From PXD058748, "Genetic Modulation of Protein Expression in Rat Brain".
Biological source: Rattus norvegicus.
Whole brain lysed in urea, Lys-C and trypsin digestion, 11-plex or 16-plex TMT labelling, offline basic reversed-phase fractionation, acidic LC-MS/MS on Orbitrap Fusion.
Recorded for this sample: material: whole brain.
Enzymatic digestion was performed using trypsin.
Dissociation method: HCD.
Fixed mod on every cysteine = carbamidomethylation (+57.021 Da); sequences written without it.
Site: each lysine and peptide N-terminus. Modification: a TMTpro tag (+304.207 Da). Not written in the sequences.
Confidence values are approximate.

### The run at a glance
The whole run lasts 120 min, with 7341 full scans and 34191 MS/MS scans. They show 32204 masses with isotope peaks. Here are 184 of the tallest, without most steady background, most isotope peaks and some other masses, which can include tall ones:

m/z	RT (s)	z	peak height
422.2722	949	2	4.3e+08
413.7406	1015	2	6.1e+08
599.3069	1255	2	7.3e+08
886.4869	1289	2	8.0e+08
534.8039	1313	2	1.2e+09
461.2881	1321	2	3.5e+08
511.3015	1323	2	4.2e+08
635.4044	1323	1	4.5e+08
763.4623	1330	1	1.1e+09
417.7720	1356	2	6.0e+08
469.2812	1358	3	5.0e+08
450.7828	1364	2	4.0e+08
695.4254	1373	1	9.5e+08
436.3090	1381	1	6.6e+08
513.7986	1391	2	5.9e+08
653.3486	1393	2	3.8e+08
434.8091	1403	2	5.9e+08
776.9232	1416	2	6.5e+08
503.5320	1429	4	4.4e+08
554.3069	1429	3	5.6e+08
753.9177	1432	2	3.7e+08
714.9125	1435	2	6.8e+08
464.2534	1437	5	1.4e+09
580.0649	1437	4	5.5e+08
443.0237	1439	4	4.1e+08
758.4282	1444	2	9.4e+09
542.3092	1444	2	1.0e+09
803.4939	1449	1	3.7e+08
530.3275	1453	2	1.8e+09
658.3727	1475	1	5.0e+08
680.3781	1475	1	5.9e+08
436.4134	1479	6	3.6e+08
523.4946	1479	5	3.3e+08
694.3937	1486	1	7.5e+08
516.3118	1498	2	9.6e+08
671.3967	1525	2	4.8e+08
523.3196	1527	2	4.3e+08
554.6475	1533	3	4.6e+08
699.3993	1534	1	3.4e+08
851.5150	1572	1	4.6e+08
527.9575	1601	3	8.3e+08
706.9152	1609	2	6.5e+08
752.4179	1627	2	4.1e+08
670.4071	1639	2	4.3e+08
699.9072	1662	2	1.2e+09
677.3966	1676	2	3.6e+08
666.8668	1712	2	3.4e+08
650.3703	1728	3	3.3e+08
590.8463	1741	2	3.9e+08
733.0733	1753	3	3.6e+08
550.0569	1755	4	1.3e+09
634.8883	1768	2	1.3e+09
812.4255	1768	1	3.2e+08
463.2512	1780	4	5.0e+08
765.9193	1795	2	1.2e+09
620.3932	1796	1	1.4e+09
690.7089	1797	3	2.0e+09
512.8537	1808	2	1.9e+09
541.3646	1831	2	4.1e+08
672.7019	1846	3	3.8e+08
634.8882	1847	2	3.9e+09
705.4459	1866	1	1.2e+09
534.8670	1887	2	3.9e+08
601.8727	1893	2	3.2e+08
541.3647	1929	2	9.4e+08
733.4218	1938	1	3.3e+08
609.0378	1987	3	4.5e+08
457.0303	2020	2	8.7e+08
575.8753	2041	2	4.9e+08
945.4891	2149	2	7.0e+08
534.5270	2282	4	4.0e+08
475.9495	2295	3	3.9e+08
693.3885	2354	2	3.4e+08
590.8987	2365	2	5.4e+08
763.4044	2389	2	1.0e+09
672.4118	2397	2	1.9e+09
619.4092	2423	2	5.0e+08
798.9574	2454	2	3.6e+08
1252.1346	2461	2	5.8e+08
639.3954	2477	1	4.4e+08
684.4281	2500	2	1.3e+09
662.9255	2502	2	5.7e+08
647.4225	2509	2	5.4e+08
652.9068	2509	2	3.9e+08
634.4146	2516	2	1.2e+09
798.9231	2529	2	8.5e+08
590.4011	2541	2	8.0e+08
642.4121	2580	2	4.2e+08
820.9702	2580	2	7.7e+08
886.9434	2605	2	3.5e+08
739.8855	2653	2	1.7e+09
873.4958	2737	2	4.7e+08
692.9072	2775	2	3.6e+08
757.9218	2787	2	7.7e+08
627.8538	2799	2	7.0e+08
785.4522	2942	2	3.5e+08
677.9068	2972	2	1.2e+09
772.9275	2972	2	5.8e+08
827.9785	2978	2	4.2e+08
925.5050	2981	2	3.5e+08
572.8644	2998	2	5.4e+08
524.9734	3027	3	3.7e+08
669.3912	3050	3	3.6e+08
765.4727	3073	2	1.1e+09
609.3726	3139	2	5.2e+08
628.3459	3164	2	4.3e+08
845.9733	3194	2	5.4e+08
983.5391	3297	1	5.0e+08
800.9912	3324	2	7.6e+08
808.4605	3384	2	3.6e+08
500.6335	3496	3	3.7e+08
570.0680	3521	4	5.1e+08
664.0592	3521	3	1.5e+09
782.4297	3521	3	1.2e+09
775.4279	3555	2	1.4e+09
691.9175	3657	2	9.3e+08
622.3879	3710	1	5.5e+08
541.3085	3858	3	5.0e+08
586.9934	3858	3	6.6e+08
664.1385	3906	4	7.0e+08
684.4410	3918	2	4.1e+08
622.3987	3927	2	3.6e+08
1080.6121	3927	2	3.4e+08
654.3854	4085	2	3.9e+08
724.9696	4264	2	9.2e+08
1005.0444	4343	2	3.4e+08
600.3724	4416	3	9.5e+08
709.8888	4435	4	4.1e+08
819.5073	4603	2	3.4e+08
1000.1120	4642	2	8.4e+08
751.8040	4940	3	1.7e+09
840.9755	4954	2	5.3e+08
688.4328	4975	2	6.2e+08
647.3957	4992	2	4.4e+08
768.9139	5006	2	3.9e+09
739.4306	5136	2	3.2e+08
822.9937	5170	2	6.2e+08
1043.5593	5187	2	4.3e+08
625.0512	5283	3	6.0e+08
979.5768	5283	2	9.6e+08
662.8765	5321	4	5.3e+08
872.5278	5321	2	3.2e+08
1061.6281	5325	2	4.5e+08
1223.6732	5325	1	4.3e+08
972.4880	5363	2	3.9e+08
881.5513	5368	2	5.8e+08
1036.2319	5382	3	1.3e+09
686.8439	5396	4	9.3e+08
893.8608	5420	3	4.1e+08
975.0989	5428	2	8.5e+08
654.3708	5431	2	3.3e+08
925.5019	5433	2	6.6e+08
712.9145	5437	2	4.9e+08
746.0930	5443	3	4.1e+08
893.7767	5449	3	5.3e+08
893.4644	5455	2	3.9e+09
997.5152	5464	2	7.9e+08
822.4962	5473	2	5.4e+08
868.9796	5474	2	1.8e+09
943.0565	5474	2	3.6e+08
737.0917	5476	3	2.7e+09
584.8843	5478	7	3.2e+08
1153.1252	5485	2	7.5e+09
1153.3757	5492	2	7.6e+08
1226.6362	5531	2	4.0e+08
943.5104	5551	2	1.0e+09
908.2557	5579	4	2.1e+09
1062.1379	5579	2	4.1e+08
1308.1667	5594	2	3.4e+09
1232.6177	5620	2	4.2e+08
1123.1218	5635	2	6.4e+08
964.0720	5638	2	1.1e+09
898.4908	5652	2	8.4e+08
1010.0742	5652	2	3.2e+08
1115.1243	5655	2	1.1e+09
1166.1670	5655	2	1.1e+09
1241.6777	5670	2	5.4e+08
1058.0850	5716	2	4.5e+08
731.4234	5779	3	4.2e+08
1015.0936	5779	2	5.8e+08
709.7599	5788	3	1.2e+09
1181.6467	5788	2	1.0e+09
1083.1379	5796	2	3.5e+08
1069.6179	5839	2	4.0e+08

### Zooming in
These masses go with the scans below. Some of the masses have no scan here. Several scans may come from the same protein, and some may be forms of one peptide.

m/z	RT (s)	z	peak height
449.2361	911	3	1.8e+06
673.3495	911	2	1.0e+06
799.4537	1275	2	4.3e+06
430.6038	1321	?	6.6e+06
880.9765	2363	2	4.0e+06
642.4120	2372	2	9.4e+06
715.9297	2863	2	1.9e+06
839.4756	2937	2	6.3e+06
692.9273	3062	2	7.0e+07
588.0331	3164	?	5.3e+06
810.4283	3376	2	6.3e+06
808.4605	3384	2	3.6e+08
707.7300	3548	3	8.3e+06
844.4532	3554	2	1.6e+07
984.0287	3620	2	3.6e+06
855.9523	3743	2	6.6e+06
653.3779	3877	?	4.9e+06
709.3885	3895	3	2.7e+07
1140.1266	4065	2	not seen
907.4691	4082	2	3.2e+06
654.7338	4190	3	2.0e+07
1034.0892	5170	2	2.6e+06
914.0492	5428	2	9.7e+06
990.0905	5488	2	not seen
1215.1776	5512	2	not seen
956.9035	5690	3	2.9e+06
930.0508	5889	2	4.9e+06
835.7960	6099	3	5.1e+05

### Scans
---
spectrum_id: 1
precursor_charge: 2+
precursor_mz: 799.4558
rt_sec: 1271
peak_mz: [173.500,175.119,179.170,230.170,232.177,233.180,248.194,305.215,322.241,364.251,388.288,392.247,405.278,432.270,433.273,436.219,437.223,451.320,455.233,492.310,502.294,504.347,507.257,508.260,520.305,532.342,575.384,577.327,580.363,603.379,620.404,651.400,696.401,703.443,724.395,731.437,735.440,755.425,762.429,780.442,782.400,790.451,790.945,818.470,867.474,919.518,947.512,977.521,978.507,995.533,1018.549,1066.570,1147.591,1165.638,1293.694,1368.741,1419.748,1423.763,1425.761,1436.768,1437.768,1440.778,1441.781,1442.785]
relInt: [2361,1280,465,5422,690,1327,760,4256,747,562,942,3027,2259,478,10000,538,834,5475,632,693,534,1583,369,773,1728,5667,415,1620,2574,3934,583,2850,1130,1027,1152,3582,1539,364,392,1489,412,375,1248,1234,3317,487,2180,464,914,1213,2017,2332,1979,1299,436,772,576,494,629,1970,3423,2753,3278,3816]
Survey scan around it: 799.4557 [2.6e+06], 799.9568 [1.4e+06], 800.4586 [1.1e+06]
Identified fragments: 451.320 y(1) +K, 580.363 y(2) +E, 651.400 y(3) +A, 780.442 y(4) +E, 867.474 y(5) +S, 995.533 y(6) +Q, 1066.570 y(7) +A, 1165.638 y(8) +V, 433.273 b(1) +Q, 532.342 b(2) +V, 603.379 b(3) +A, 731.437 b(4) +Q, 818.470 b(5) +S, 947.512 b(6) +E, 1018.549 b(7) +A, 1147.591 b(8) +E, 762.429 y(4)-H2O, 977.521 y(6)-H2O, 978.507 y(6)-NH3, 405.278 a(1), 504.347 a(2), 575.384 a(3), 703.443 a(4), 919.518 a(6), 790.451 precursor-H2O²⁺, 790.945 precursor-NH3²⁺, 305.215 whole tag
Hits:
#1 QVAQSEAEK, probability 0.99

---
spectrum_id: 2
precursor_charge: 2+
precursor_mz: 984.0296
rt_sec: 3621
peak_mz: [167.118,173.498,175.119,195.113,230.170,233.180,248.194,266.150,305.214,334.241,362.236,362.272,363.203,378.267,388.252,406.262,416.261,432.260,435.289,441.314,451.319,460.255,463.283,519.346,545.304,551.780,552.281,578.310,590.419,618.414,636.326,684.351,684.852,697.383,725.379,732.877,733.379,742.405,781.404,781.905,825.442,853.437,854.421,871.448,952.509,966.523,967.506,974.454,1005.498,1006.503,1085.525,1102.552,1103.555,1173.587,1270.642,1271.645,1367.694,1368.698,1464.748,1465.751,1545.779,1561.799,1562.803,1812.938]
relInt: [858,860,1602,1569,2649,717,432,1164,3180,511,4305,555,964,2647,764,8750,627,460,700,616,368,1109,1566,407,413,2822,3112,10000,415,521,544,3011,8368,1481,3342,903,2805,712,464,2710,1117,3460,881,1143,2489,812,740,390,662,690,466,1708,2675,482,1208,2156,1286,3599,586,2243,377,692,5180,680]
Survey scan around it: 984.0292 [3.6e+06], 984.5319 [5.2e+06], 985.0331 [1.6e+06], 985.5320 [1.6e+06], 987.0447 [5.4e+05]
Identified fragments: 175.119 y(1) +R, 416.261 y(3) +QL, 545.304 y(4) +E, 1005.498 y(8), 1102.552 y(9) +P, 551.780 y(9)²⁺, 1173.587 y(10) +A, 1270.642 y(11) +P, 1367.694 y(12) +P, 684.351 y(12)²⁺, 1464.748 y(13) +P, 732.877 y(13)²⁺, 1561.799 y(14) +P, 781.404 y(14)²⁺, 406.262 b(1) +T, 1085.525 y(9)-NH3, 378.267 a(1), 266.150 internal PPA, 363.203 internal PPPA, 460.255 internal PPPPA, 305.214 whole tag, 552.281 y(9)²⁺ M+1, 1006.503 y(8) M+1
Hits:
#1 TPPPPAPPSFEEQLR, probability 0.99

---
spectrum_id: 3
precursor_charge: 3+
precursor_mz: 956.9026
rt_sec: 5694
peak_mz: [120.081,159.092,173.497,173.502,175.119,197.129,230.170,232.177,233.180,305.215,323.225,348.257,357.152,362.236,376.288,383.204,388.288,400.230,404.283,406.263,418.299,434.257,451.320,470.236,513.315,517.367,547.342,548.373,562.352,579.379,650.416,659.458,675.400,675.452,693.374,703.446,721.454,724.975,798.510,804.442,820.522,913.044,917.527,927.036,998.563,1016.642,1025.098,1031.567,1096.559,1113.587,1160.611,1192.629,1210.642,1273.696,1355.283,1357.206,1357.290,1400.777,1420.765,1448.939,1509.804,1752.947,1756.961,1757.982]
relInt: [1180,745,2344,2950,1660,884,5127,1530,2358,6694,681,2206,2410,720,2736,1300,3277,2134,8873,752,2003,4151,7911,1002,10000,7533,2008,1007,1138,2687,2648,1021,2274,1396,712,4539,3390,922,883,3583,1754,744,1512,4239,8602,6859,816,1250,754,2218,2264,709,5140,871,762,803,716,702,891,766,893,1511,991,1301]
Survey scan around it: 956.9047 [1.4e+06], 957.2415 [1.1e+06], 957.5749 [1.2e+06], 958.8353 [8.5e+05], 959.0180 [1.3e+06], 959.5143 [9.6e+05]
Identified fragments: 451.320 y(1) +K, 579.379 y(2) +Q, 650.416 y(3) +A, 721.454 y(4) +A, 820.522 y(5) +V, 1016.642 y(7) +PV, 1448.939 y(8) +K, 724.975 y(8)²⁺, 798.510 y(9)²⁺ +F, 434.257 b(1) +E, 547.342 b(2) +L, 675.400 b(3) +Q, 804.442 b(4) +E, 917.527 b(5) +L, 1031.567 b(6) +N, 1160.611 b(7) +E, 1273.696 b(8) +L, 1420.765 b(9) +F, 927.036 b(10)²⁺ +K, 1025.098 b(12)²⁺ +PV, 562.352 y(2)-NH3, 703.446 y(4)-H2O, 406.263 a(1), 120.081 Imm-F, 305.215 whole tag
Hits:
#1 ELQELNELFKPVVAAQK, probability 0.99

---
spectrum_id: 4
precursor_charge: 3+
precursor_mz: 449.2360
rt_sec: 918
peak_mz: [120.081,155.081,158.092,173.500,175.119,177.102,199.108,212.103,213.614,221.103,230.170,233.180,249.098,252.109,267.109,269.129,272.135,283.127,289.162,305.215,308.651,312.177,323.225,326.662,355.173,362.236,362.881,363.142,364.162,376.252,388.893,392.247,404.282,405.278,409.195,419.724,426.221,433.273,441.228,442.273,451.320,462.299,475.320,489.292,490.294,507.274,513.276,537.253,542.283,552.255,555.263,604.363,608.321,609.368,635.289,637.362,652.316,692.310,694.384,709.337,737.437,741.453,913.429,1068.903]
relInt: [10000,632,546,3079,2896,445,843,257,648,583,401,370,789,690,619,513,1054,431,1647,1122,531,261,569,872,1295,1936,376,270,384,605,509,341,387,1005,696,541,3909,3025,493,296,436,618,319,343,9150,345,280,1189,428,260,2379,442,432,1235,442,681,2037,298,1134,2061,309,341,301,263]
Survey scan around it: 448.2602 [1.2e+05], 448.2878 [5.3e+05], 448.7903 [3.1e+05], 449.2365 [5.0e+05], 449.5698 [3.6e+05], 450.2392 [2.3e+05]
Identified fragments: 175.119 y(1) +R, 289.162 y(2) +N, 426.221 y(3) +H, 213.614 y(3)²⁺, 555.263 y(4) +E, 652.316 y(5) +P, 326.662 y(5)²⁺, 709.337 y(6) +G, 355.173 y(6)²⁺, 913.429 y(8) +GF, 362.236 b(1) +G, 433.273 b(2) +A, 490.294 b(3) +G, 637.362 b(4) +F, 694.384 b(5) +G, 158.092 y(1)-NH3, 272.135 y(2)-NH3, 409.195 y(3)-NH3, 537.253 y(4)-H2O, 269.129 y(4)-H2O²⁺, 635.289 y(5)-NH3, 692.310 y(6)-NH3, 405.278 a(2), 462.299 a(3), 609.368 a(4), 155.081 internal GP, 249.098 internal EH-H2O, 252.109 internal HN, 267.109 internal EH, 364.162 internal PEH, 120.081 Imm-F, 305.215 whole tag
Hits:
#1 GAGFGPEHNR, probability 0.99

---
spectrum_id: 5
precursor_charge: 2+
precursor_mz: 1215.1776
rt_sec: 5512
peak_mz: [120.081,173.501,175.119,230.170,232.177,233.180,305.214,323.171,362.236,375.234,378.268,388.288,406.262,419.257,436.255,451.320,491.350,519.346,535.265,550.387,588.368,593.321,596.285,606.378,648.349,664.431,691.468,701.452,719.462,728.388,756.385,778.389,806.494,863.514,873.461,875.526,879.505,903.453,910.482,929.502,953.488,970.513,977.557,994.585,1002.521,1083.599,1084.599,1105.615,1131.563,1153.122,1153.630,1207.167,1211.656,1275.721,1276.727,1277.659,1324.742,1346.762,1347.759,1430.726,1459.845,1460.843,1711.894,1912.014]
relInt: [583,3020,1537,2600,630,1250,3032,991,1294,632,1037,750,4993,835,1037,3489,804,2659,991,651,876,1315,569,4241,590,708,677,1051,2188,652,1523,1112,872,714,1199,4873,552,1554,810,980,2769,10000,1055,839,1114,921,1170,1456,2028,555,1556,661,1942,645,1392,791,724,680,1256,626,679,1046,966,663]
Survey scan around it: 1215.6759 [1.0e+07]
Identified fragments: 175.119 y(1) +R, 375.234 y(3) +SL, 535.265 y(4) +C, 648.349 y(5) +L, 873.461 y(7) +PQ, 970.513 y(8) +P, 1083.599 y(9) +L, 1211.656 y(11) +GA, 1324.742 y(12) +L, 406.262 b(1) +T, 519.346 b(2) +L, 606.378 b(3) +S, 719.462 b(4) +L, 806.494 b(5) +S, 863.514 b(6) +G, 977.557 b(7) +N, 1105.615 b(8) +Q, 1275.721 b(10) +LG, 1346.762 b(11) +A, 1459.845 b(12) +L, 953.488 y(8)-NH3, 588.368 b(3)-H2O, 701.452 b(4)-H2O, 378.268 a(1), 491.350 a(2), 691.468 a(4), 323.171 internal PPQ, 436.255 internal LPPQ, 596.285 internal PPQLC, 305.214 whole tag, 1084.599 y(9) M+1, 1460.843 b(12) M+1
Hits:
#1 TLSLSGNQLGALPPQLCSLR, probability 0.99

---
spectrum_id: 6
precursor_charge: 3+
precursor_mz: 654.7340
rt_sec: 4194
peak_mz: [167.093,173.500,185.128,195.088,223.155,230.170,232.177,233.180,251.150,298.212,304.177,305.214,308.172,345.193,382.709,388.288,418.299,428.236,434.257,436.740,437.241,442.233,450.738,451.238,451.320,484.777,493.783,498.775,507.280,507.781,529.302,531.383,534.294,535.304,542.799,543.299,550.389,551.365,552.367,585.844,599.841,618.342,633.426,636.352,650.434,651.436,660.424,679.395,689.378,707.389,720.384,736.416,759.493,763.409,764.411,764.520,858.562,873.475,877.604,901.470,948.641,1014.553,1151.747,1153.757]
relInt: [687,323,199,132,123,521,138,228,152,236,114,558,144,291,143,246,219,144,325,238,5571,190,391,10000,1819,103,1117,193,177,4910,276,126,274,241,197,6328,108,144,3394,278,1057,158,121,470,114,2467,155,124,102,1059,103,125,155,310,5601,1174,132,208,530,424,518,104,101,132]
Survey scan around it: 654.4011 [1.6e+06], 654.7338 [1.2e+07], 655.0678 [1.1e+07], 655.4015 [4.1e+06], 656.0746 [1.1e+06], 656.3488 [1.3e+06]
Identified fragments: 451.320 y(1) +K, 552.367 y(2) +T, 651.436 y(3) +V, 764.520 y(4) +L, 877.604 y(5) +L, 948.641 y(6) +A, 434.257 b(1) +E, 535.304 b(2) +T, 636.352 b(3) +T, 707.389 b(4) +A, 764.411 b(5) +G, 901.470 b(6) +H, 451.238 b(6)²⁺, 1014.553 b(7) +L, 507.781 b(7)²⁺, 543.299 b(8)²⁺ +A, 599.841 b(9)²⁺ +L, 633.426 y(3)-H2O, 618.342 b(3)-H2O, 689.378 b(4)-H2O, 442.233 b(6)-H2O²⁺, 498.775 b(7)-H2O²⁺, 534.294 b(8)-H2O²⁺, 679.395 a(4), 736.416 a(5), 873.475 a(6), 167.093 internal GH-CO, 185.128 internal LA, 195.088 internal GH, 223.155 internal HL-CO, 251.150 internal HL, 298.212 internal LAL, 308.172 internal GHL, 305.214 whole tag
Hits:
#1 ETTAGHLALLVTK, probability 0.99

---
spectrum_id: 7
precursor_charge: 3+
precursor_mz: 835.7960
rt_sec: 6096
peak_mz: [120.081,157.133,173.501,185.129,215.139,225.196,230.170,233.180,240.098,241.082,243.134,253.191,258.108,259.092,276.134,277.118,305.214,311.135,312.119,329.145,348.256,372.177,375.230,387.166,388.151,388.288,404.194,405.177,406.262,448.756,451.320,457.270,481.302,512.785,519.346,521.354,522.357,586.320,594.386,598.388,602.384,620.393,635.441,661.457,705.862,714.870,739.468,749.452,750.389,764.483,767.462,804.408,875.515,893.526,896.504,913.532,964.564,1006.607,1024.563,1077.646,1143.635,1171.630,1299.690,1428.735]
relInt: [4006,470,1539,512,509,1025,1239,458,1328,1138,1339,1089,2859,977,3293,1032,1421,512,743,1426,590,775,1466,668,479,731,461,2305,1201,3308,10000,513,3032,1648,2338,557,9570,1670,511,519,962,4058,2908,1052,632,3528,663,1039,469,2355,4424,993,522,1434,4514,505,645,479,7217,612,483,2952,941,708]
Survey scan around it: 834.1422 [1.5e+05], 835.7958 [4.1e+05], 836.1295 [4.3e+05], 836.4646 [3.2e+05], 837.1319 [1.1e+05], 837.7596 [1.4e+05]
Identified fragments: 451.320 y(1) +K, 522.357 y(2) +A, 635.441 y(3) +L, 764.483 y(4) +E, 893.526 y(5) +E, 1006.607 y(6) +L, 1077.646 y(7) +A, 406.262 b(1) +T, 519.346 b(2) +I, 620.393 b(3) +T, 767.462 b(4) +F, 896.504 b(5) +E, 1024.563 b(6) +Q, 1171.630 b(7) +F, 1299.690 b(8) +Q, 1428.735 b(9) +E, 875.515 y(5)-H2O, 602.384 b(3)-H2O, 749.452 b(4)-H2O, 739.468 a(4), 1143.635 a(7), 157.133 internal AL-CO, 185.129 internal AL, 215.139 internal IT, 240.098 internal EQ-H2O, 241.082 internal EE-H2O, 243.134 internal LE, 258.108 internal EQ, 259.092 internal EE, 276.134 internal QF, 277.118 internal FE, 311.135 internal QEA-H2O, 329.145 internal QEA, 372.177 internal LEE, 387.166 internal FEQ-H2O, 404.194 internal QFQ, 405.177 internal FEQ, 120.081 Imm-F, 305.214 whole tag
Hits:
#1 TITFEQFQEALEELAK, probability 0.99

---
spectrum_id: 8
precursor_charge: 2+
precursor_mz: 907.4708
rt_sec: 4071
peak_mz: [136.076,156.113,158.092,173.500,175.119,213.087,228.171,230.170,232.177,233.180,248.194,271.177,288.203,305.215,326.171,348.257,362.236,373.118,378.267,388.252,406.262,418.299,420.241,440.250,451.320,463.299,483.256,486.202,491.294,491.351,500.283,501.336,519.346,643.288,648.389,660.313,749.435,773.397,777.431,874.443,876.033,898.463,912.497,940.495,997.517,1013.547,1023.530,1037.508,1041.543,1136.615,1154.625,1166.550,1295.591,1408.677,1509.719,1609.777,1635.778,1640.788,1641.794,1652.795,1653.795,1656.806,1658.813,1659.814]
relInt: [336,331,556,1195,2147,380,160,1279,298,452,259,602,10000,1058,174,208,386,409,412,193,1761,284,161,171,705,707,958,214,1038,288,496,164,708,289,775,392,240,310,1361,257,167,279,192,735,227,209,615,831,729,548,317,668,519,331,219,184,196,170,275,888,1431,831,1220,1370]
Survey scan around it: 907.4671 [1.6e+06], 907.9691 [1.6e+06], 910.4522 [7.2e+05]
Identified fragments: 175.119 y(1) +R, 288.203 y(2) +L, 500.283 y(4) +PD, 660.313 y(5) +C, 773.397 y(6) +I, 874.443 y(7) +T, 1037.508 y(8) +Y, 1166.550 y(9) +E, 1295.591 y(10) +E, 1408.677 y(11) +I, 406.262 b(1) +T, 519.346 b(2) +I, 648.389 b(3) +E, 777.431 b(4) +E, 940.495 b(5) +Y, 1041.543 b(6) +T, 1154.625 b(7) +I, 158.092 y(1)-NH3, 271.177 y(2)-NH3, 483.256 y(4)-NH3, 643.288 y(5)-NH3, 501.336 b(2)-H2O, 1023.530 b(6)-H2O, 1136.615 b(7)-H2O, 378.267 a(1), 491.351 a(2), 749.435 a(4), 912.497 a(5), 1013.547 a(6), 898.463 precursor-H2O²⁺, 213.087 internal PD, 326.171 internal PDL, 373.118 internal CPD, 486.202 internal ICPD, 136.076 Imm-Y, 305.215 whole tag
Hits:
#1 TIEEYTICPDLR, probability 0.99

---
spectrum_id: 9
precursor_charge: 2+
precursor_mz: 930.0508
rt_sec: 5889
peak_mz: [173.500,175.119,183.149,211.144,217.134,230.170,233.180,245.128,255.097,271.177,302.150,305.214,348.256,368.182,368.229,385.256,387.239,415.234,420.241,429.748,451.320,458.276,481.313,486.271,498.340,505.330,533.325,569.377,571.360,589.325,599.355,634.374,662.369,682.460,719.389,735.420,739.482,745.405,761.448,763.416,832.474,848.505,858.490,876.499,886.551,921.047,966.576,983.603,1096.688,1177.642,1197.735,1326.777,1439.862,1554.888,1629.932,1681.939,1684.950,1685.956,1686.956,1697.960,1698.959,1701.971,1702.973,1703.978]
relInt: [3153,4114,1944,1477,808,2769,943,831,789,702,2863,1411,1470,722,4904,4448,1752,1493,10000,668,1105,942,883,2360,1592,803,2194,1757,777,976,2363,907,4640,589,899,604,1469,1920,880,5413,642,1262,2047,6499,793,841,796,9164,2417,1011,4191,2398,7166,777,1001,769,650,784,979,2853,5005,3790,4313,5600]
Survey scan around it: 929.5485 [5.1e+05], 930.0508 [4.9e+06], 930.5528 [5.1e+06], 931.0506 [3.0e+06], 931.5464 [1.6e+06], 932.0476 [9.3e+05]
Identified fragments: 175.119 y(1) +R, 385.256 y(3) +PI, 498.340 y(4) +L, 569.377 y(5) +A, 682.460 y(6) +I, 739.482 y(7) +G, 886.551 y(8) +F, 983.603 y(9) +P, 1096.688 y(10) +L, 1197.735 y(11) +T, 1326.777 y(12) +E, 1439.862 y(13) +L, 420.241 b(1) +D, 533.325 b(2) +L, 662.369 b(3) +E, 763.416 b(4) +T, 876.499 b(5) +L, 1177.642 b(8) +PFG, 271.177 y(2)-NH3, 368.229 y(3)-NH3, 481.313 y(4)-NH3, 966.576 y(9)-NH3, 745.405 b(4)-H2O, 858.490 b(5)-H2O, 505.330 a(2), 634.374 a(3), 735.420 a(4), 848.505 a(5), 921.047 precursor-H2O²⁺, 183.149 internal LP-CO, 211.144 internal LP, 217.134 internal PF-CO, 245.128 internal PF, 302.150 internal PFG, 415.234 internal LPFG, 486.271 internal PFGIA, 599.355 internal PFGIAL, 305.214 whole tag
Hits:
#1 DLETLPFGIALPIR, probability 0.99

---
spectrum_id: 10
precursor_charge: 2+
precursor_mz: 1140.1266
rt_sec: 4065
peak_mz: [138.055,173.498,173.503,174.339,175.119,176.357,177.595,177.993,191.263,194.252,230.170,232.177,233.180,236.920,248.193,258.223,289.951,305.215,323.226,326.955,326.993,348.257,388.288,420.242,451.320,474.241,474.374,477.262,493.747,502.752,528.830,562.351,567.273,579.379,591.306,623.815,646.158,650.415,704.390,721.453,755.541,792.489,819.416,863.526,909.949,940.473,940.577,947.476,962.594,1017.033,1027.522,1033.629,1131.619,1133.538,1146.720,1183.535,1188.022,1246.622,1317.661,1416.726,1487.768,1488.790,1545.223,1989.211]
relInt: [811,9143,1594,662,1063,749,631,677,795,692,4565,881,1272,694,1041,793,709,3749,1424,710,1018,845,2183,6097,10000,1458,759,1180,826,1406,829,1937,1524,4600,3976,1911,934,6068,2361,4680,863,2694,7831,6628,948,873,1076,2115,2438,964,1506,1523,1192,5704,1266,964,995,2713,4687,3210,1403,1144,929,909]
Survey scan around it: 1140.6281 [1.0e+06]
Identified fragments: 451.320 y(1) +K, 579.379 y(2) +Q, 650.415 y(3) +A, 721.453 y(4) +A, 792.489 y(5) +A, 863.526 y(6) +A, 962.594 y(7) +V, 1033.629 y(8) +A, 1146.720 y(9) +L, 420.242 b(1) +D, 477.262 b(2) +G, 591.306 b(3) +N, 704.390 b(4) +L, 819.416 b(5) +D, 947.476 b(6) +Q, 1133.538 b(8) +GE, 1246.622 b(9) +L, 1317.661 b(10) +A, 1416.726 b(11) +V, 1487.768 b(12) +A, 562.351 y(2)-NH3, 1131.619 precursor-NH3²⁺, 305.215 whole tag
Hits:
#1 DGNLDQGELAVAAAAQK, probability 0.99

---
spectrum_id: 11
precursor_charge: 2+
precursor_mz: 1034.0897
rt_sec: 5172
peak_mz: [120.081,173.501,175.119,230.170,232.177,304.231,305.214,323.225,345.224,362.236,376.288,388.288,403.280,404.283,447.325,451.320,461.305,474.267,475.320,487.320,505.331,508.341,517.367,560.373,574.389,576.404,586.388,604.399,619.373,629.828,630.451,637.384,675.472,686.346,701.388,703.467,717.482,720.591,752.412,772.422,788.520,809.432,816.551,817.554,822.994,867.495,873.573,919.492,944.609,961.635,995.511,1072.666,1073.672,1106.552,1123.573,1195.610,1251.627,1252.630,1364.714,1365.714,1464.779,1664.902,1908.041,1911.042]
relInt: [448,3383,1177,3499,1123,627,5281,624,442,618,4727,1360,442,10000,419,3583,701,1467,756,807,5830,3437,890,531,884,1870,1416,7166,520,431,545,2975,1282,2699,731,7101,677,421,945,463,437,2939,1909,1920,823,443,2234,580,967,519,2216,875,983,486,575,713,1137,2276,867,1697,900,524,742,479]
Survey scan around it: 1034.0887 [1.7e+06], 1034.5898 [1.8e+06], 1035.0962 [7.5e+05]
Identified fragments: 451.320 y(1) +K, 508.341 y(2) +G, 637.384 y(3) +E, 752.412 y(4) +D, 809.432 y(5) +G, 995.511 y(6) +W, 1123.573 y(7) +Q, 1251.627 y(9) +GA, 1364.714 y(10) +L, 404.283 b(1) +V, 505.331 b(2) +T, 604.399 b(3) +V, 703.467 b(4) +V, 816.551 b(5) +L, 873.573 b(6) +G, 944.609 b(7) +A, 1072.666 b(8) +Q, 619.373 y(3)-H2O, 1106.552 y(7)-NH3, 487.320 b(2)-H2O, 586.388 b(3)-H2O, 376.288 a(1), 576.404 a(3), 675.472 a(4), 305.214 whole tag, 817.554 b(5) M+1, 1073.672 b(8) M+1
Hits:
#1 VTVVLGAQWGDEGK, probability 0.99

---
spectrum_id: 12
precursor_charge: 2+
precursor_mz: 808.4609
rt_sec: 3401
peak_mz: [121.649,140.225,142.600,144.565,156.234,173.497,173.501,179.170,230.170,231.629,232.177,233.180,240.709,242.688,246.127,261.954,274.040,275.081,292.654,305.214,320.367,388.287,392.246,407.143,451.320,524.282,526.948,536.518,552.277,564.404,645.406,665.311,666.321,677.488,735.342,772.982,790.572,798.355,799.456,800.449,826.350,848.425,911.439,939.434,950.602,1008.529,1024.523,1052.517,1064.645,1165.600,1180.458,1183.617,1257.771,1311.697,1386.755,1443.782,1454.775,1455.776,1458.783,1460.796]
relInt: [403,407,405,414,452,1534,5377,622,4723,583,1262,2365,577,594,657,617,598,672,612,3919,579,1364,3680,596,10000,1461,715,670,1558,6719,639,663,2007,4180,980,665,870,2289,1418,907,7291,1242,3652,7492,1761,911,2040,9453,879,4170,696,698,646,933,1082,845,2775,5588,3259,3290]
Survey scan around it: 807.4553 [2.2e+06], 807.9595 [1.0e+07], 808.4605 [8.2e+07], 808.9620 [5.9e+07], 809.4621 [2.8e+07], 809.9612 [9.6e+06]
Identified fragments: 451.320 y(1) +K, 564.404 y(2) +L, 677.488 y(3) +L, 790.572 y(4) +L, 950.602 y(5) +C, 1064.645 y(6) +N, 392.246 b(1) +S, 552.277 b(2) +C, 666.321 b(3) +N, 826.350 b(4) +C, 939.434 b(5) +L, 1052.517 b(6) +L, 1165.600 b(7) +L, 524.282 a(2), 798.355 a(4), 911.439 a(5), 1024.523 a(6), 799.456 precursor-H2O²⁺, 275.081 internal CN, 305.214 whole tag
Hits:
#1 SCNCLLLK, probability 0.99

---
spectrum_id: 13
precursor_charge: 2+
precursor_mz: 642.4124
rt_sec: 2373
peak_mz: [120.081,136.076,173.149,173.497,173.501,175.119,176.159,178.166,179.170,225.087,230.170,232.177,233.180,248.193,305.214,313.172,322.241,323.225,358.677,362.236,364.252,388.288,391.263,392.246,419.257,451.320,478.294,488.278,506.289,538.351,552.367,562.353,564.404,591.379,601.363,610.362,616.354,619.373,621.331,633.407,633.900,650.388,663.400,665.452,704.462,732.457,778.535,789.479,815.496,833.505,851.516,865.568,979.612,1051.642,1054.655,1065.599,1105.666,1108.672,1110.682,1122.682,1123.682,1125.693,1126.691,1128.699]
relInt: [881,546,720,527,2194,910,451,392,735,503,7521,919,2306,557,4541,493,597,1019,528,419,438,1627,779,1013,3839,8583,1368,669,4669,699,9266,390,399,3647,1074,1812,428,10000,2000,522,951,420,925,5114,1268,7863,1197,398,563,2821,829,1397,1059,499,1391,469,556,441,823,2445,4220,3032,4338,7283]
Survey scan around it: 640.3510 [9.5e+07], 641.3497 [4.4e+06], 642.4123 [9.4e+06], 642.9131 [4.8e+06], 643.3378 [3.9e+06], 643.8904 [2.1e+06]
Identified fragments: 451.320 y(1) +K, 552.367 y(2) +T, 665.452 y(3) +I, 865.568 y(5) +VT, 362.236 b(1) +G, 419.257 b(2) +G, 619.373 b(4) +VT, 732.457 b(5) +I, 833.505 b(6) +T, 601.363 b(4)-H2O, 815.496 b(6)-H2O, 391.263 a(2), 591.379 a(4), 704.462 a(5), 633.407 precursor-H2O²⁺, 633.900 precursor-NH3²⁺, 305.214 whole tag
Hits:
#1 GGVTITK, probability 0.45

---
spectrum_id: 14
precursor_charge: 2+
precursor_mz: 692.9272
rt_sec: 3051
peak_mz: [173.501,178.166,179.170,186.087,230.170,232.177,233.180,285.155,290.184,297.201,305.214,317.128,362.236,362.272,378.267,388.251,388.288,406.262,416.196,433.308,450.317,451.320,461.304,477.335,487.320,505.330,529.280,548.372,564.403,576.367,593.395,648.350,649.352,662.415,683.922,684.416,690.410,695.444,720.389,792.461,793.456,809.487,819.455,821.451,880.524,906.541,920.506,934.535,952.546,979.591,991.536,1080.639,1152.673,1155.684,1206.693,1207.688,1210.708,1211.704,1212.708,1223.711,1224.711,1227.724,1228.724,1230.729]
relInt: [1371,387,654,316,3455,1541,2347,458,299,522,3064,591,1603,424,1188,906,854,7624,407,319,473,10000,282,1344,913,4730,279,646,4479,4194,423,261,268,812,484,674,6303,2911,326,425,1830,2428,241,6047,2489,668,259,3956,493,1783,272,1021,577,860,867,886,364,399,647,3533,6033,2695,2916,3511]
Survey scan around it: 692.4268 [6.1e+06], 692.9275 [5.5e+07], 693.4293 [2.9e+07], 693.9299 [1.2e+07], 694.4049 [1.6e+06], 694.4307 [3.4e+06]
Identified fragments: 451.320 y(1) +K, 564.403 y(2) +I, 695.444 y(3) +M, 809.487 y(4) +N, 880.524 y(5) +A, 979.591 y(6) +V, 406.262 b(1) +T, 505.330 b(2) +V, 576.367 b(3) +A, 690.410 b(4) +N, 821.451 b(5) +M, 934.535 b(6) +I, 433.308 y(1)-H2O, 792.461 y(4)-NH3, 487.320 b(2)-H2O, 378.267 a(1), 477.335 a(2), 548.372 a(3), 662.415 a(4), 793.456 a(5), 906.541 a(6), 683.922 precursor-H2O²⁺, 684.416 precursor-NH3²⁺, 186.087 internal AN, 285.155 internal VAN, 317.128 internal ANM, 416.196 internal VANM, 305.214 whole tag
Hits:
#1 TVANMIK, probability 0.99

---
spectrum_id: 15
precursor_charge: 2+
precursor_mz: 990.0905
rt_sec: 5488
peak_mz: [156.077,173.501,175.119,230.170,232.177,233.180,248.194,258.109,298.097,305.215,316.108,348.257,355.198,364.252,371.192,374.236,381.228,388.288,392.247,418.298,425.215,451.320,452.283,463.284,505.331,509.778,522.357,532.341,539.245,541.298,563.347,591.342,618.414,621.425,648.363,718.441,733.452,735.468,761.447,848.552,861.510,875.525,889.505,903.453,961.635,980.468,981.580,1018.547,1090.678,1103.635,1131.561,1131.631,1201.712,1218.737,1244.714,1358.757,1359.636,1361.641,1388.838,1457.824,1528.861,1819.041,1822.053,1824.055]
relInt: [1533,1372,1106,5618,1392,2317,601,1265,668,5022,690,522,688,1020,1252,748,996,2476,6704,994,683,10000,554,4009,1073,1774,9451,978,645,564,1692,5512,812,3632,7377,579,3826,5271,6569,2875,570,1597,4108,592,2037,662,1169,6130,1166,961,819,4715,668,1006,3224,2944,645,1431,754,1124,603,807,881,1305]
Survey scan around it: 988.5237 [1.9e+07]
Identified fragments: 451.320 y(1) +K, 522.357 y(2) +A, 621.425 y(3) +V, 735.468 y(4) +N, 848.552 y(5) +L, 961.635 y(6) +L, 1090.678 y(7) +E, 1218.737 y(8) +Q, 1388.838 y(10) +GI, 392.247 b(1) +S, 463.284 b(2) +A, 591.342 b(3) +Q, 648.363 b(4) +G, 761.447 b(5) +I, 889.505 b(6) +Q, 1018.547 b(7) +E, 1131.631 b(8) +L, 1244.714 b(9) +L, 1358.757 b(10) +N, 1457.824 b(11) +V, 1528.861 b(12) +A, 505.331 y(2)-NH3, 718.441 y(4)-NH3, 1201.712 y(8)-NH3, 364.252 a(1), 563.347 a(3), 733.452 a(5), 861.510 a(6), 1103.635 a(8), 981.580 precursor-NH3²⁺, 258.109 internal QE, 371.192 internal IQE, 305.215 whole tag
Hits:
#1 SAQGIQELLNVAK, probability 0.99

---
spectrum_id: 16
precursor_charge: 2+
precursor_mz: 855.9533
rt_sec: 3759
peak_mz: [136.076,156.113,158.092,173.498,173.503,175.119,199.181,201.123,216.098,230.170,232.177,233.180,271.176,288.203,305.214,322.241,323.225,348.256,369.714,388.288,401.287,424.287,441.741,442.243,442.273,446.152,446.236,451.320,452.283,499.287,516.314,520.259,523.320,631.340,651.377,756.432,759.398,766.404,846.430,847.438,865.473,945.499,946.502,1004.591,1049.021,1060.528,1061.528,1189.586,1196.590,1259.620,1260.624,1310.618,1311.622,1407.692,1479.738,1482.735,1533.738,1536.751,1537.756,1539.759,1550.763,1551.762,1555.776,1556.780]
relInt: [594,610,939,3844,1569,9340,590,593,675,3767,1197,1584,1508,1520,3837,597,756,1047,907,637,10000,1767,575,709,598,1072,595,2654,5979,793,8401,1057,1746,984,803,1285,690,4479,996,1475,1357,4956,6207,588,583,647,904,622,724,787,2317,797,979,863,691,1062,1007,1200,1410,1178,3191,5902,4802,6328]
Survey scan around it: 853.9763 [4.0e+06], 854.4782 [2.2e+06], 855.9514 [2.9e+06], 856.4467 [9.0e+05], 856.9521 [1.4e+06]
Identified fragments: 175.119 y(1) +R, 288.203 y(2) +I, 401.287 y(3) +L, 516.314 y(4) +D, 631.340 y(5) +D, 759.398 y(6) +Q, 846.430 y(7) +S, 945.499 y(8) +V, 1060.528 y(9) +D, 1259.620 y(11) +AQ, 452.283 b(1) +F, 523.320 b(2) +A, 651.377 b(3) +Q, 766.404 b(4) +D, 865.473 b(5) +V, 1310.618 b(9), 158.092 y(1)-NH3, 271.176 y(2)-NH3, 499.287 y(4)-NH3, 424.287 a(1), 847.438 precursor-NH3²⁺, 216.098 internal SQ, 446.152 internal SQDD, 305.214 whole tag, 1311.622 b(9) M+1
Hits:
#1 FAQDVSQDDLIR, probability 0.99

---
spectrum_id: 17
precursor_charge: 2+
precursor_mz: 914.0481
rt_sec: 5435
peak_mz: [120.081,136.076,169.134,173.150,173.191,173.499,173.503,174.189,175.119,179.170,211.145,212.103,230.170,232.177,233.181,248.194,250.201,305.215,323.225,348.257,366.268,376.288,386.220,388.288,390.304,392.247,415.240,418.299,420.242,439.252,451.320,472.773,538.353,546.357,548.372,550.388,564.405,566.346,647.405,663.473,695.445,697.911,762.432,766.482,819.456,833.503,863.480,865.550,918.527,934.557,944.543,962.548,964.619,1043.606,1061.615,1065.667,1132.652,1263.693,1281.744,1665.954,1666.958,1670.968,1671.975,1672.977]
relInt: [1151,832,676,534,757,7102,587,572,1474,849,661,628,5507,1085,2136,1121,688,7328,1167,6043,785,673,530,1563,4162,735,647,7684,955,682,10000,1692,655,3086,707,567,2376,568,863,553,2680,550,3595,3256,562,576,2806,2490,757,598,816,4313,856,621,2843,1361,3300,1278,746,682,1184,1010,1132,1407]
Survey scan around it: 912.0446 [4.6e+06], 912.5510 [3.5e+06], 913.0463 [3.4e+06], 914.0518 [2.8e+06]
Identified fragments: 451.320 y(1) +K, 564.405 y(2) +L, 695.445 y(3) +M, 766.482 y(4) +A, 865.550 y(5) +V, 964.619 y(6) +V, 1065.667 y(7) +T, 1281.744 y(9) +TD, 418.299 b(1) +I, 546.357 b(2) +Q, 647.405 b(3) +T, 762.432 b(4) +D, 863.480 b(5) +T, 962.548 b(6) +V, 1061.615 b(7) +V, 1132.652 b(8) +A, 1263.693 b(9) +M, 944.543 b(6)-H2O, 1043.606 b(7)-H2O, 390.304 a(1), 934.557 a(6), 415.240 internal VAML, 305.215 whole tag
Hits:
#1 IQTDTVVAMLK, probability 0.99

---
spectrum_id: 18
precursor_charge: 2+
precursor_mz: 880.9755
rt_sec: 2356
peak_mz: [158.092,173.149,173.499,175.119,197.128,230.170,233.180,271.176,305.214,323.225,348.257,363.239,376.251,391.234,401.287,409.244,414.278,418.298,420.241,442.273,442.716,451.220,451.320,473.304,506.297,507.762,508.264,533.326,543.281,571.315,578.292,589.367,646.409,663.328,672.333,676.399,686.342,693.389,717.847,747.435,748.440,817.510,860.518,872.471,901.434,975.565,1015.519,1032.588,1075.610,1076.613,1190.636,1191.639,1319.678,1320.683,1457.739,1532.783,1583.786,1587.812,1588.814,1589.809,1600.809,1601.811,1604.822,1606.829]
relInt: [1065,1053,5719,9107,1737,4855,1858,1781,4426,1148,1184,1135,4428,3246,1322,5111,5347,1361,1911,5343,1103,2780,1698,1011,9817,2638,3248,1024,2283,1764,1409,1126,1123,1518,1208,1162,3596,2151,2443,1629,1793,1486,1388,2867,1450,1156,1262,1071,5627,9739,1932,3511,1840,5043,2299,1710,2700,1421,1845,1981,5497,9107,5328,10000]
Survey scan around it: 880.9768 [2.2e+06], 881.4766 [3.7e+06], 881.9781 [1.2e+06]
Identified fragments: 175.119 y(1) +R, 401.287 y(3) +LL, 589.367 y(5) +ST, 676.399 y(6) +S, 747.435 y(7) +A, 860.518 y(8) +L, 1075.610 y(10) +TN, 1190.636 y(11) +D, 1319.678 y(12) +E, 442.273 b(1) +H, 571.315 b(2) +E, 686.342 b(3) +D, 901.434 b(5) +TN, 507.762 b(6)²⁺ +L, 543.281 b(7)²⁺ +A, 158.092 y(1)-NH3, 271.176 y(2)-NH3, 414.278 a(1), 305.214 whole tag, 508.264 b(6)²⁺ M+1
Hits:
#1 HEDTNLASSTLLR, probability 0.80
#2 HEDTNLASSTILR, probability 0.15
I/L variants: identical fragment masses.

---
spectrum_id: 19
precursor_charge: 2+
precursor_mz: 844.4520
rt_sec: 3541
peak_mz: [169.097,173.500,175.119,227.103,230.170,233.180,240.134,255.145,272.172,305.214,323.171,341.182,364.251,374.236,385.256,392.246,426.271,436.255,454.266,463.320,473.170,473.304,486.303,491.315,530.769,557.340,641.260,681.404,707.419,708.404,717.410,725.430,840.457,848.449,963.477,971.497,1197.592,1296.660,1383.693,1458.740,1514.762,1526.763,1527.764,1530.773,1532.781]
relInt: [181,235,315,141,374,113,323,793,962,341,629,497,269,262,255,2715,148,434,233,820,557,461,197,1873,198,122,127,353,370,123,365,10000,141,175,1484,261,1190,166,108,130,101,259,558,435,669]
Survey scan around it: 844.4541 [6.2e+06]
Identified fragments: 175.119 y(1) +R, 272.172 y(2) +P, 385.256 y(3) +I, 486.303 y(4) +T, 557.340 y(5) +A, 725.430 y(7) +PA, 840.457 y(8) +D, 971.497 y(9) +M, 1197.592 y(11) +PE, 1296.660 y(12) +V, 392.246 b(1) +S, 491.315 b(2) +V, 717.410 b(4) +PE, 848.449 b(5) +M, 963.477 b(6) +D, 255.145 y(2)-NH3, 707.419 y(7)-H2O, 708.404 y(7)-NH3, 473.304 b(2)-H2O, 364.251 a(1), 463.320 a(2), 169.097 internal PA, 227.103 internal PE, 240.134 internal PAA, 341.182 internal PAAT, 454.266 internal PAATI, 473.170 internal PEMD, 641.260 internal PEMDPA, 305.214 whole tag
Hits:
#1 SVPEMDPAATIPR, probability 0.99

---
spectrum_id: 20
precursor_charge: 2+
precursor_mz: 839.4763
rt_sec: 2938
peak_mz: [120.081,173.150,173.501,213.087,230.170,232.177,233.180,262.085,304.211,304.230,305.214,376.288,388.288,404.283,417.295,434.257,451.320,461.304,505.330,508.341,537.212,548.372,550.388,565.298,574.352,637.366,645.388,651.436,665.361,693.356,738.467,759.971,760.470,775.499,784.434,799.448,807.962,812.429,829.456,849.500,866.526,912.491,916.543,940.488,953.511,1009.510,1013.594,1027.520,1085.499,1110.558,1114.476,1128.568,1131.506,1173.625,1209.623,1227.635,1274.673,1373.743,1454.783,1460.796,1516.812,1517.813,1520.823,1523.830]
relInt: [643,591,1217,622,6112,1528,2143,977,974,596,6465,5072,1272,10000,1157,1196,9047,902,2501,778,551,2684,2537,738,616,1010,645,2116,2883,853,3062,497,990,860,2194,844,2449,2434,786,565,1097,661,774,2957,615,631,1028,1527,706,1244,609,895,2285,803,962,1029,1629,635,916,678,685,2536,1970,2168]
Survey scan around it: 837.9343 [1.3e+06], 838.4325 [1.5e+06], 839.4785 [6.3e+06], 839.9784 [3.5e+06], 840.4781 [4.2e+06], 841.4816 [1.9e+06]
Identified fragments: 451.320 y(1) +K, 550.388 y(2) +V, 651.436 y(3) +T, 738.467 y(4) +S, 866.526 y(5) +Q, 1013.594 y(6) +F, 1173.625 y(7) +C, 1274.673 y(8) +T, 404.283 b(1) +V, 505.330 b(2) +T, 665.361 b(3) +C, 812.429 b(4) +F, 940.488 b(5) +Q, 1027.520 b(6) +S, 1128.568 b(7) +T, 1227.635 b(8) +V, 849.500 y(5)-NH3, 1009.510 b(6)-H2O, 1110.558 b(7)-H2O, 1209.623 b(8)-H2O, 376.288 a(1), 637.366 a(3), 784.434 a(4), 912.491 a(5), 262.085 internal TC, 537.212 internal TCFQ, 120.081 Imm-F, 305.214 whole tag
Hits:
#1 VTCFQSTVK, probability 0.99

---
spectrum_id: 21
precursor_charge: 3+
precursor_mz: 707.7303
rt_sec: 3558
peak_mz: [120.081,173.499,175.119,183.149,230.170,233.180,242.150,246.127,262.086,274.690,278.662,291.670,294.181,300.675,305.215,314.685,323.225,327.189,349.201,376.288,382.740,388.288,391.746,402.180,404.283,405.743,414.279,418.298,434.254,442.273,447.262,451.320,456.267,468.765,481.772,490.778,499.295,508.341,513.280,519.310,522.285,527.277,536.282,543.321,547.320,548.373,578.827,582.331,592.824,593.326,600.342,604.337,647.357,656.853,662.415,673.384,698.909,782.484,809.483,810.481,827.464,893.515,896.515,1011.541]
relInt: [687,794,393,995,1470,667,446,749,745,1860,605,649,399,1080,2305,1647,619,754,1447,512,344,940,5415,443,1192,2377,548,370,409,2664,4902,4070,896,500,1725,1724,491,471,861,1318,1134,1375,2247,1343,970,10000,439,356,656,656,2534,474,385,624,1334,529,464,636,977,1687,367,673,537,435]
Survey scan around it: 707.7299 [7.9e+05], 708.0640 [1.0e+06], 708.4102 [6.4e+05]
Identified fragments: 451.320 y(1) +K, 548.373 y(2) +P, 274.690 y(2)²⁺, 662.415 y(3) +N, 809.483 y(4) +F, 442.273 b(1) +H, 543.321 b(2) +T, 600.342 b(3) +G, 300.675 b(3)²⁺, 349.201 b(4)²⁺ +P, 810.481 b(5) +I, 405.743 b(5)²⁺, 456.267 b(6)²⁺ +T, 536.282 b(7)²⁺ +C, 592.824 b(8)²⁺ +L, 656.853 b(9)²⁺ +Q, 582.331 b(3)-H2O, 291.670 b(3)-H2O²⁺, 893.515 b(6)-H2O, 447.262 b(6)-H2O²⁺, 527.277 b(7)-H2O²⁺, 414.279 a(1), 782.484 a(5), 242.150 internal LQ, 262.086 internal TC, 402.180 internal CLQ, 120.081 Imm-F, 305.215 whole tag, 593.326 b(8)²⁺ M+1
Hits:
#1 HTGPITCLQFNPK, probability 0.99

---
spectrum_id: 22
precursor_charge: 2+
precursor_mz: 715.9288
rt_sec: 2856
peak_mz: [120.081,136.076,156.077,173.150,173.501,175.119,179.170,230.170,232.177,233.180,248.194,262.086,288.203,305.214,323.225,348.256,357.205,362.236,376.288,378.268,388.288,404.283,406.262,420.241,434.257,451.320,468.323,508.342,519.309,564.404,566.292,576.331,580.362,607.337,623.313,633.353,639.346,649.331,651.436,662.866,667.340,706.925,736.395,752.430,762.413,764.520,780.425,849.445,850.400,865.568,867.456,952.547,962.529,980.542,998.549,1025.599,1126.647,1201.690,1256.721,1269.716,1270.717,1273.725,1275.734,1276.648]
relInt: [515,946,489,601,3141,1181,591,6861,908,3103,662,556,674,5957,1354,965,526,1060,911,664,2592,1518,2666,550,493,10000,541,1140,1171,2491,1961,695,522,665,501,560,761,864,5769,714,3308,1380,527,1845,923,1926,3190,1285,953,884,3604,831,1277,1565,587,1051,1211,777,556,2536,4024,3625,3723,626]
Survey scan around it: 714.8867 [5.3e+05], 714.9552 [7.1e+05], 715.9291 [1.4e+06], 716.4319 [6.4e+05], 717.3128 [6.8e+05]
Identified fragments: 451.320 y(1) +K, 564.404 y(2) +L, 651.436 y(3) +S, 764.520 y(4) +L, 865.568 y(5) +T, 1025.599 y(6) +C, 406.262 b(1) +T, 566.292 b(2) +C, 667.340 b(3) +T, 780.425 b(4) +L, 867.456 b(5) +S, 980.542 b(6) +L, 649.331 b(3)-H2O, 762.413 b(4)-H2O, 849.445 b(5)-H2O, 962.529 b(6)-H2O, 378.268 a(1), 639.346 a(3), 752.430 a(4), 952.547 a(6), 706.925 precursor-H2O²⁺, 262.086 internal CT, 305.214 whole tag
Hits:
#1 TCTLSLK, probability 0.99

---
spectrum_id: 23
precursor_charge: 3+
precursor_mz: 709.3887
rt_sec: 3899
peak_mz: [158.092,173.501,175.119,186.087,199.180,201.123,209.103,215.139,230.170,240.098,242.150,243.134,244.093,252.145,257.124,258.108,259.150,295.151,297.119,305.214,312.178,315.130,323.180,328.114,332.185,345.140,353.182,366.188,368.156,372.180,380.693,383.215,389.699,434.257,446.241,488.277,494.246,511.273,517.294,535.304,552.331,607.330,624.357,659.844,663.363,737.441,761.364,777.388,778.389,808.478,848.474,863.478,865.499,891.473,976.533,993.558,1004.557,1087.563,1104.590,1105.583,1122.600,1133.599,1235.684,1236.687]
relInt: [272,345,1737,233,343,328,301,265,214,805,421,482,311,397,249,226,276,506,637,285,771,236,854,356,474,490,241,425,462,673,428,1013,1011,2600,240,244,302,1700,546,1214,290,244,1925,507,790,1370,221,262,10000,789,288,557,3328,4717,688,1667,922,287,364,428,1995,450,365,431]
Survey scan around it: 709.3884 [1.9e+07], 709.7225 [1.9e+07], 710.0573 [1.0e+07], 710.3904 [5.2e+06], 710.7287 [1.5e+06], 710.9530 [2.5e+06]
Identified fragments: 175.119 y(1) +R, 312.178 y(2) +H, 383.215 y(3) +A, 511.273 y(4) +Q, 624.357 y(5) +L, 737.441 y(6) +L, 808.478 y(7) +A, 865.499 y(8) +G, 993.558 y(9) +Q, 1122.600 y(10) +E, 1235.684 y(11) +I, 434.257 b(1) +E, 535.304 b(2) +T, 663.363 b(3) +Q, 778.389 b(4) +D, 891.473 b(5) +L, 1004.557 b(6) +I, 1133.599 b(7) +E, 158.092 y(1)-NH3, 295.151 y(2)-NH3, 366.188 y(3)-NH3, 494.246 y(4)-NH3, 607.330 y(5)-NH3, 848.474 y(8)-NH3, 1104.590 y(10)-H2O, 1105.583 y(10)-NH3, 517.294 b(2)-H2O, 761.364 b(4)-NH3, 863.478 a(5), 186.087 internal QG, 209.103 internal AH, 215.139 internal IE-CO, 240.098 internal EQ-H2O, 242.150 internal LQ, 243.134 internal IE, 244.093 internal QD, 257.124 internal QGA, 258.108 internal EQ, 297.119 internal EQG-H2O, 315.130 internal EQG, 345.140 internal TQD, 305.214 whole tag, 1236.687 y(11) M+1
Hits:
#1 ETQDLIEQGALLQAHR, probability 0.99

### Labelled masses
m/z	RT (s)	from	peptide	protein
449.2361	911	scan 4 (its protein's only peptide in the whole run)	GAGFGPEHNR	Ociad2 (rests on one peptide)
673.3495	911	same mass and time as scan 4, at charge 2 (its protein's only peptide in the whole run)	GAGFGPEHNR	Ociad2 (rests on one peptide)
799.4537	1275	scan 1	QVAQSEAEK	Zc3h15
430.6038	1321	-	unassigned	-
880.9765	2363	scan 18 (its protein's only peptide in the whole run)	HEDTNLASSTLLR (I or L uncertain)	Arrb1 (or a close relative) (rests on one peptide)
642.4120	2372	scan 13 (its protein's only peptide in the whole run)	GGVTITK (only a guess)	Mrtfa, if the peptide is right (rests on one peptide)
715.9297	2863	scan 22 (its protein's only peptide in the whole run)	TCTLSLK	Ganc (rests on one peptide)
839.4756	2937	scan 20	VTCFQSTVK	Wdr41
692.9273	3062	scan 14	TVANMIK	Skp1
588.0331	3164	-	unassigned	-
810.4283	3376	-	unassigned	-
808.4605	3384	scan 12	SCNCLLLK	Eno1
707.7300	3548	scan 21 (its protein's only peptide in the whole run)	HTGPITCLQFNPK	Wdr82 (rests on one peptide)
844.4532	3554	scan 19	SVPEMDPAATIPR	Tom1l2
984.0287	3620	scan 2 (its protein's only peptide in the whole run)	TPPPPAPPSFEEQLR	Ankrd13d (rests on one peptide)
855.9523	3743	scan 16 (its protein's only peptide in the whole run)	FAQDVSQDDLIR	Snf8 (rests on one peptide)
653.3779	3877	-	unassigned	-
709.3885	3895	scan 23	ETQDLIEQGALLQAHR	Exoc3
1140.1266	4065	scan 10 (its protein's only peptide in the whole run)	DGNLDQGELAVAAAAQK	Vars2 (rests on one peptide)
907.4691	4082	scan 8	TIEEYTICPDLR	Pgm5
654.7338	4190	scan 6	ETTAGHLALLVTK	Slc12a5
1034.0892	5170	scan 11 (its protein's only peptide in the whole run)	VTVVLGAQWGDEGK	Adss2 (rests on one peptide)
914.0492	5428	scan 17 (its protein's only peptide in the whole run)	IQTDTVVAMLK	Hmbs (rests on one peptide)
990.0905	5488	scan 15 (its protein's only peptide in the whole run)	SAQGIQELLNVAK	Entpd6 (rests on one peptide)
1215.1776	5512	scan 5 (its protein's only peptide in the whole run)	TLSLSGNQLGALPPQLCSLR	Lrrc57 (rests on one peptide)
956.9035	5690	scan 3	ELQELNELFKPVVAAQK	Zc3h15
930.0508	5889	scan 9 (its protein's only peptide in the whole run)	DLETLPFGIALPIR	Anapc1 (rests on one peptide)
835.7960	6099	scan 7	TITFEQFQEALEELAK	Tppp

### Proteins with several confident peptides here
- Scans 1 and 3: 2 peptides of Zinc finger CCCH domain-containing protein 15 (Zc3h15, Q6U6G5). These scans cover residues 59-67 and 77-93 of its 426 residues.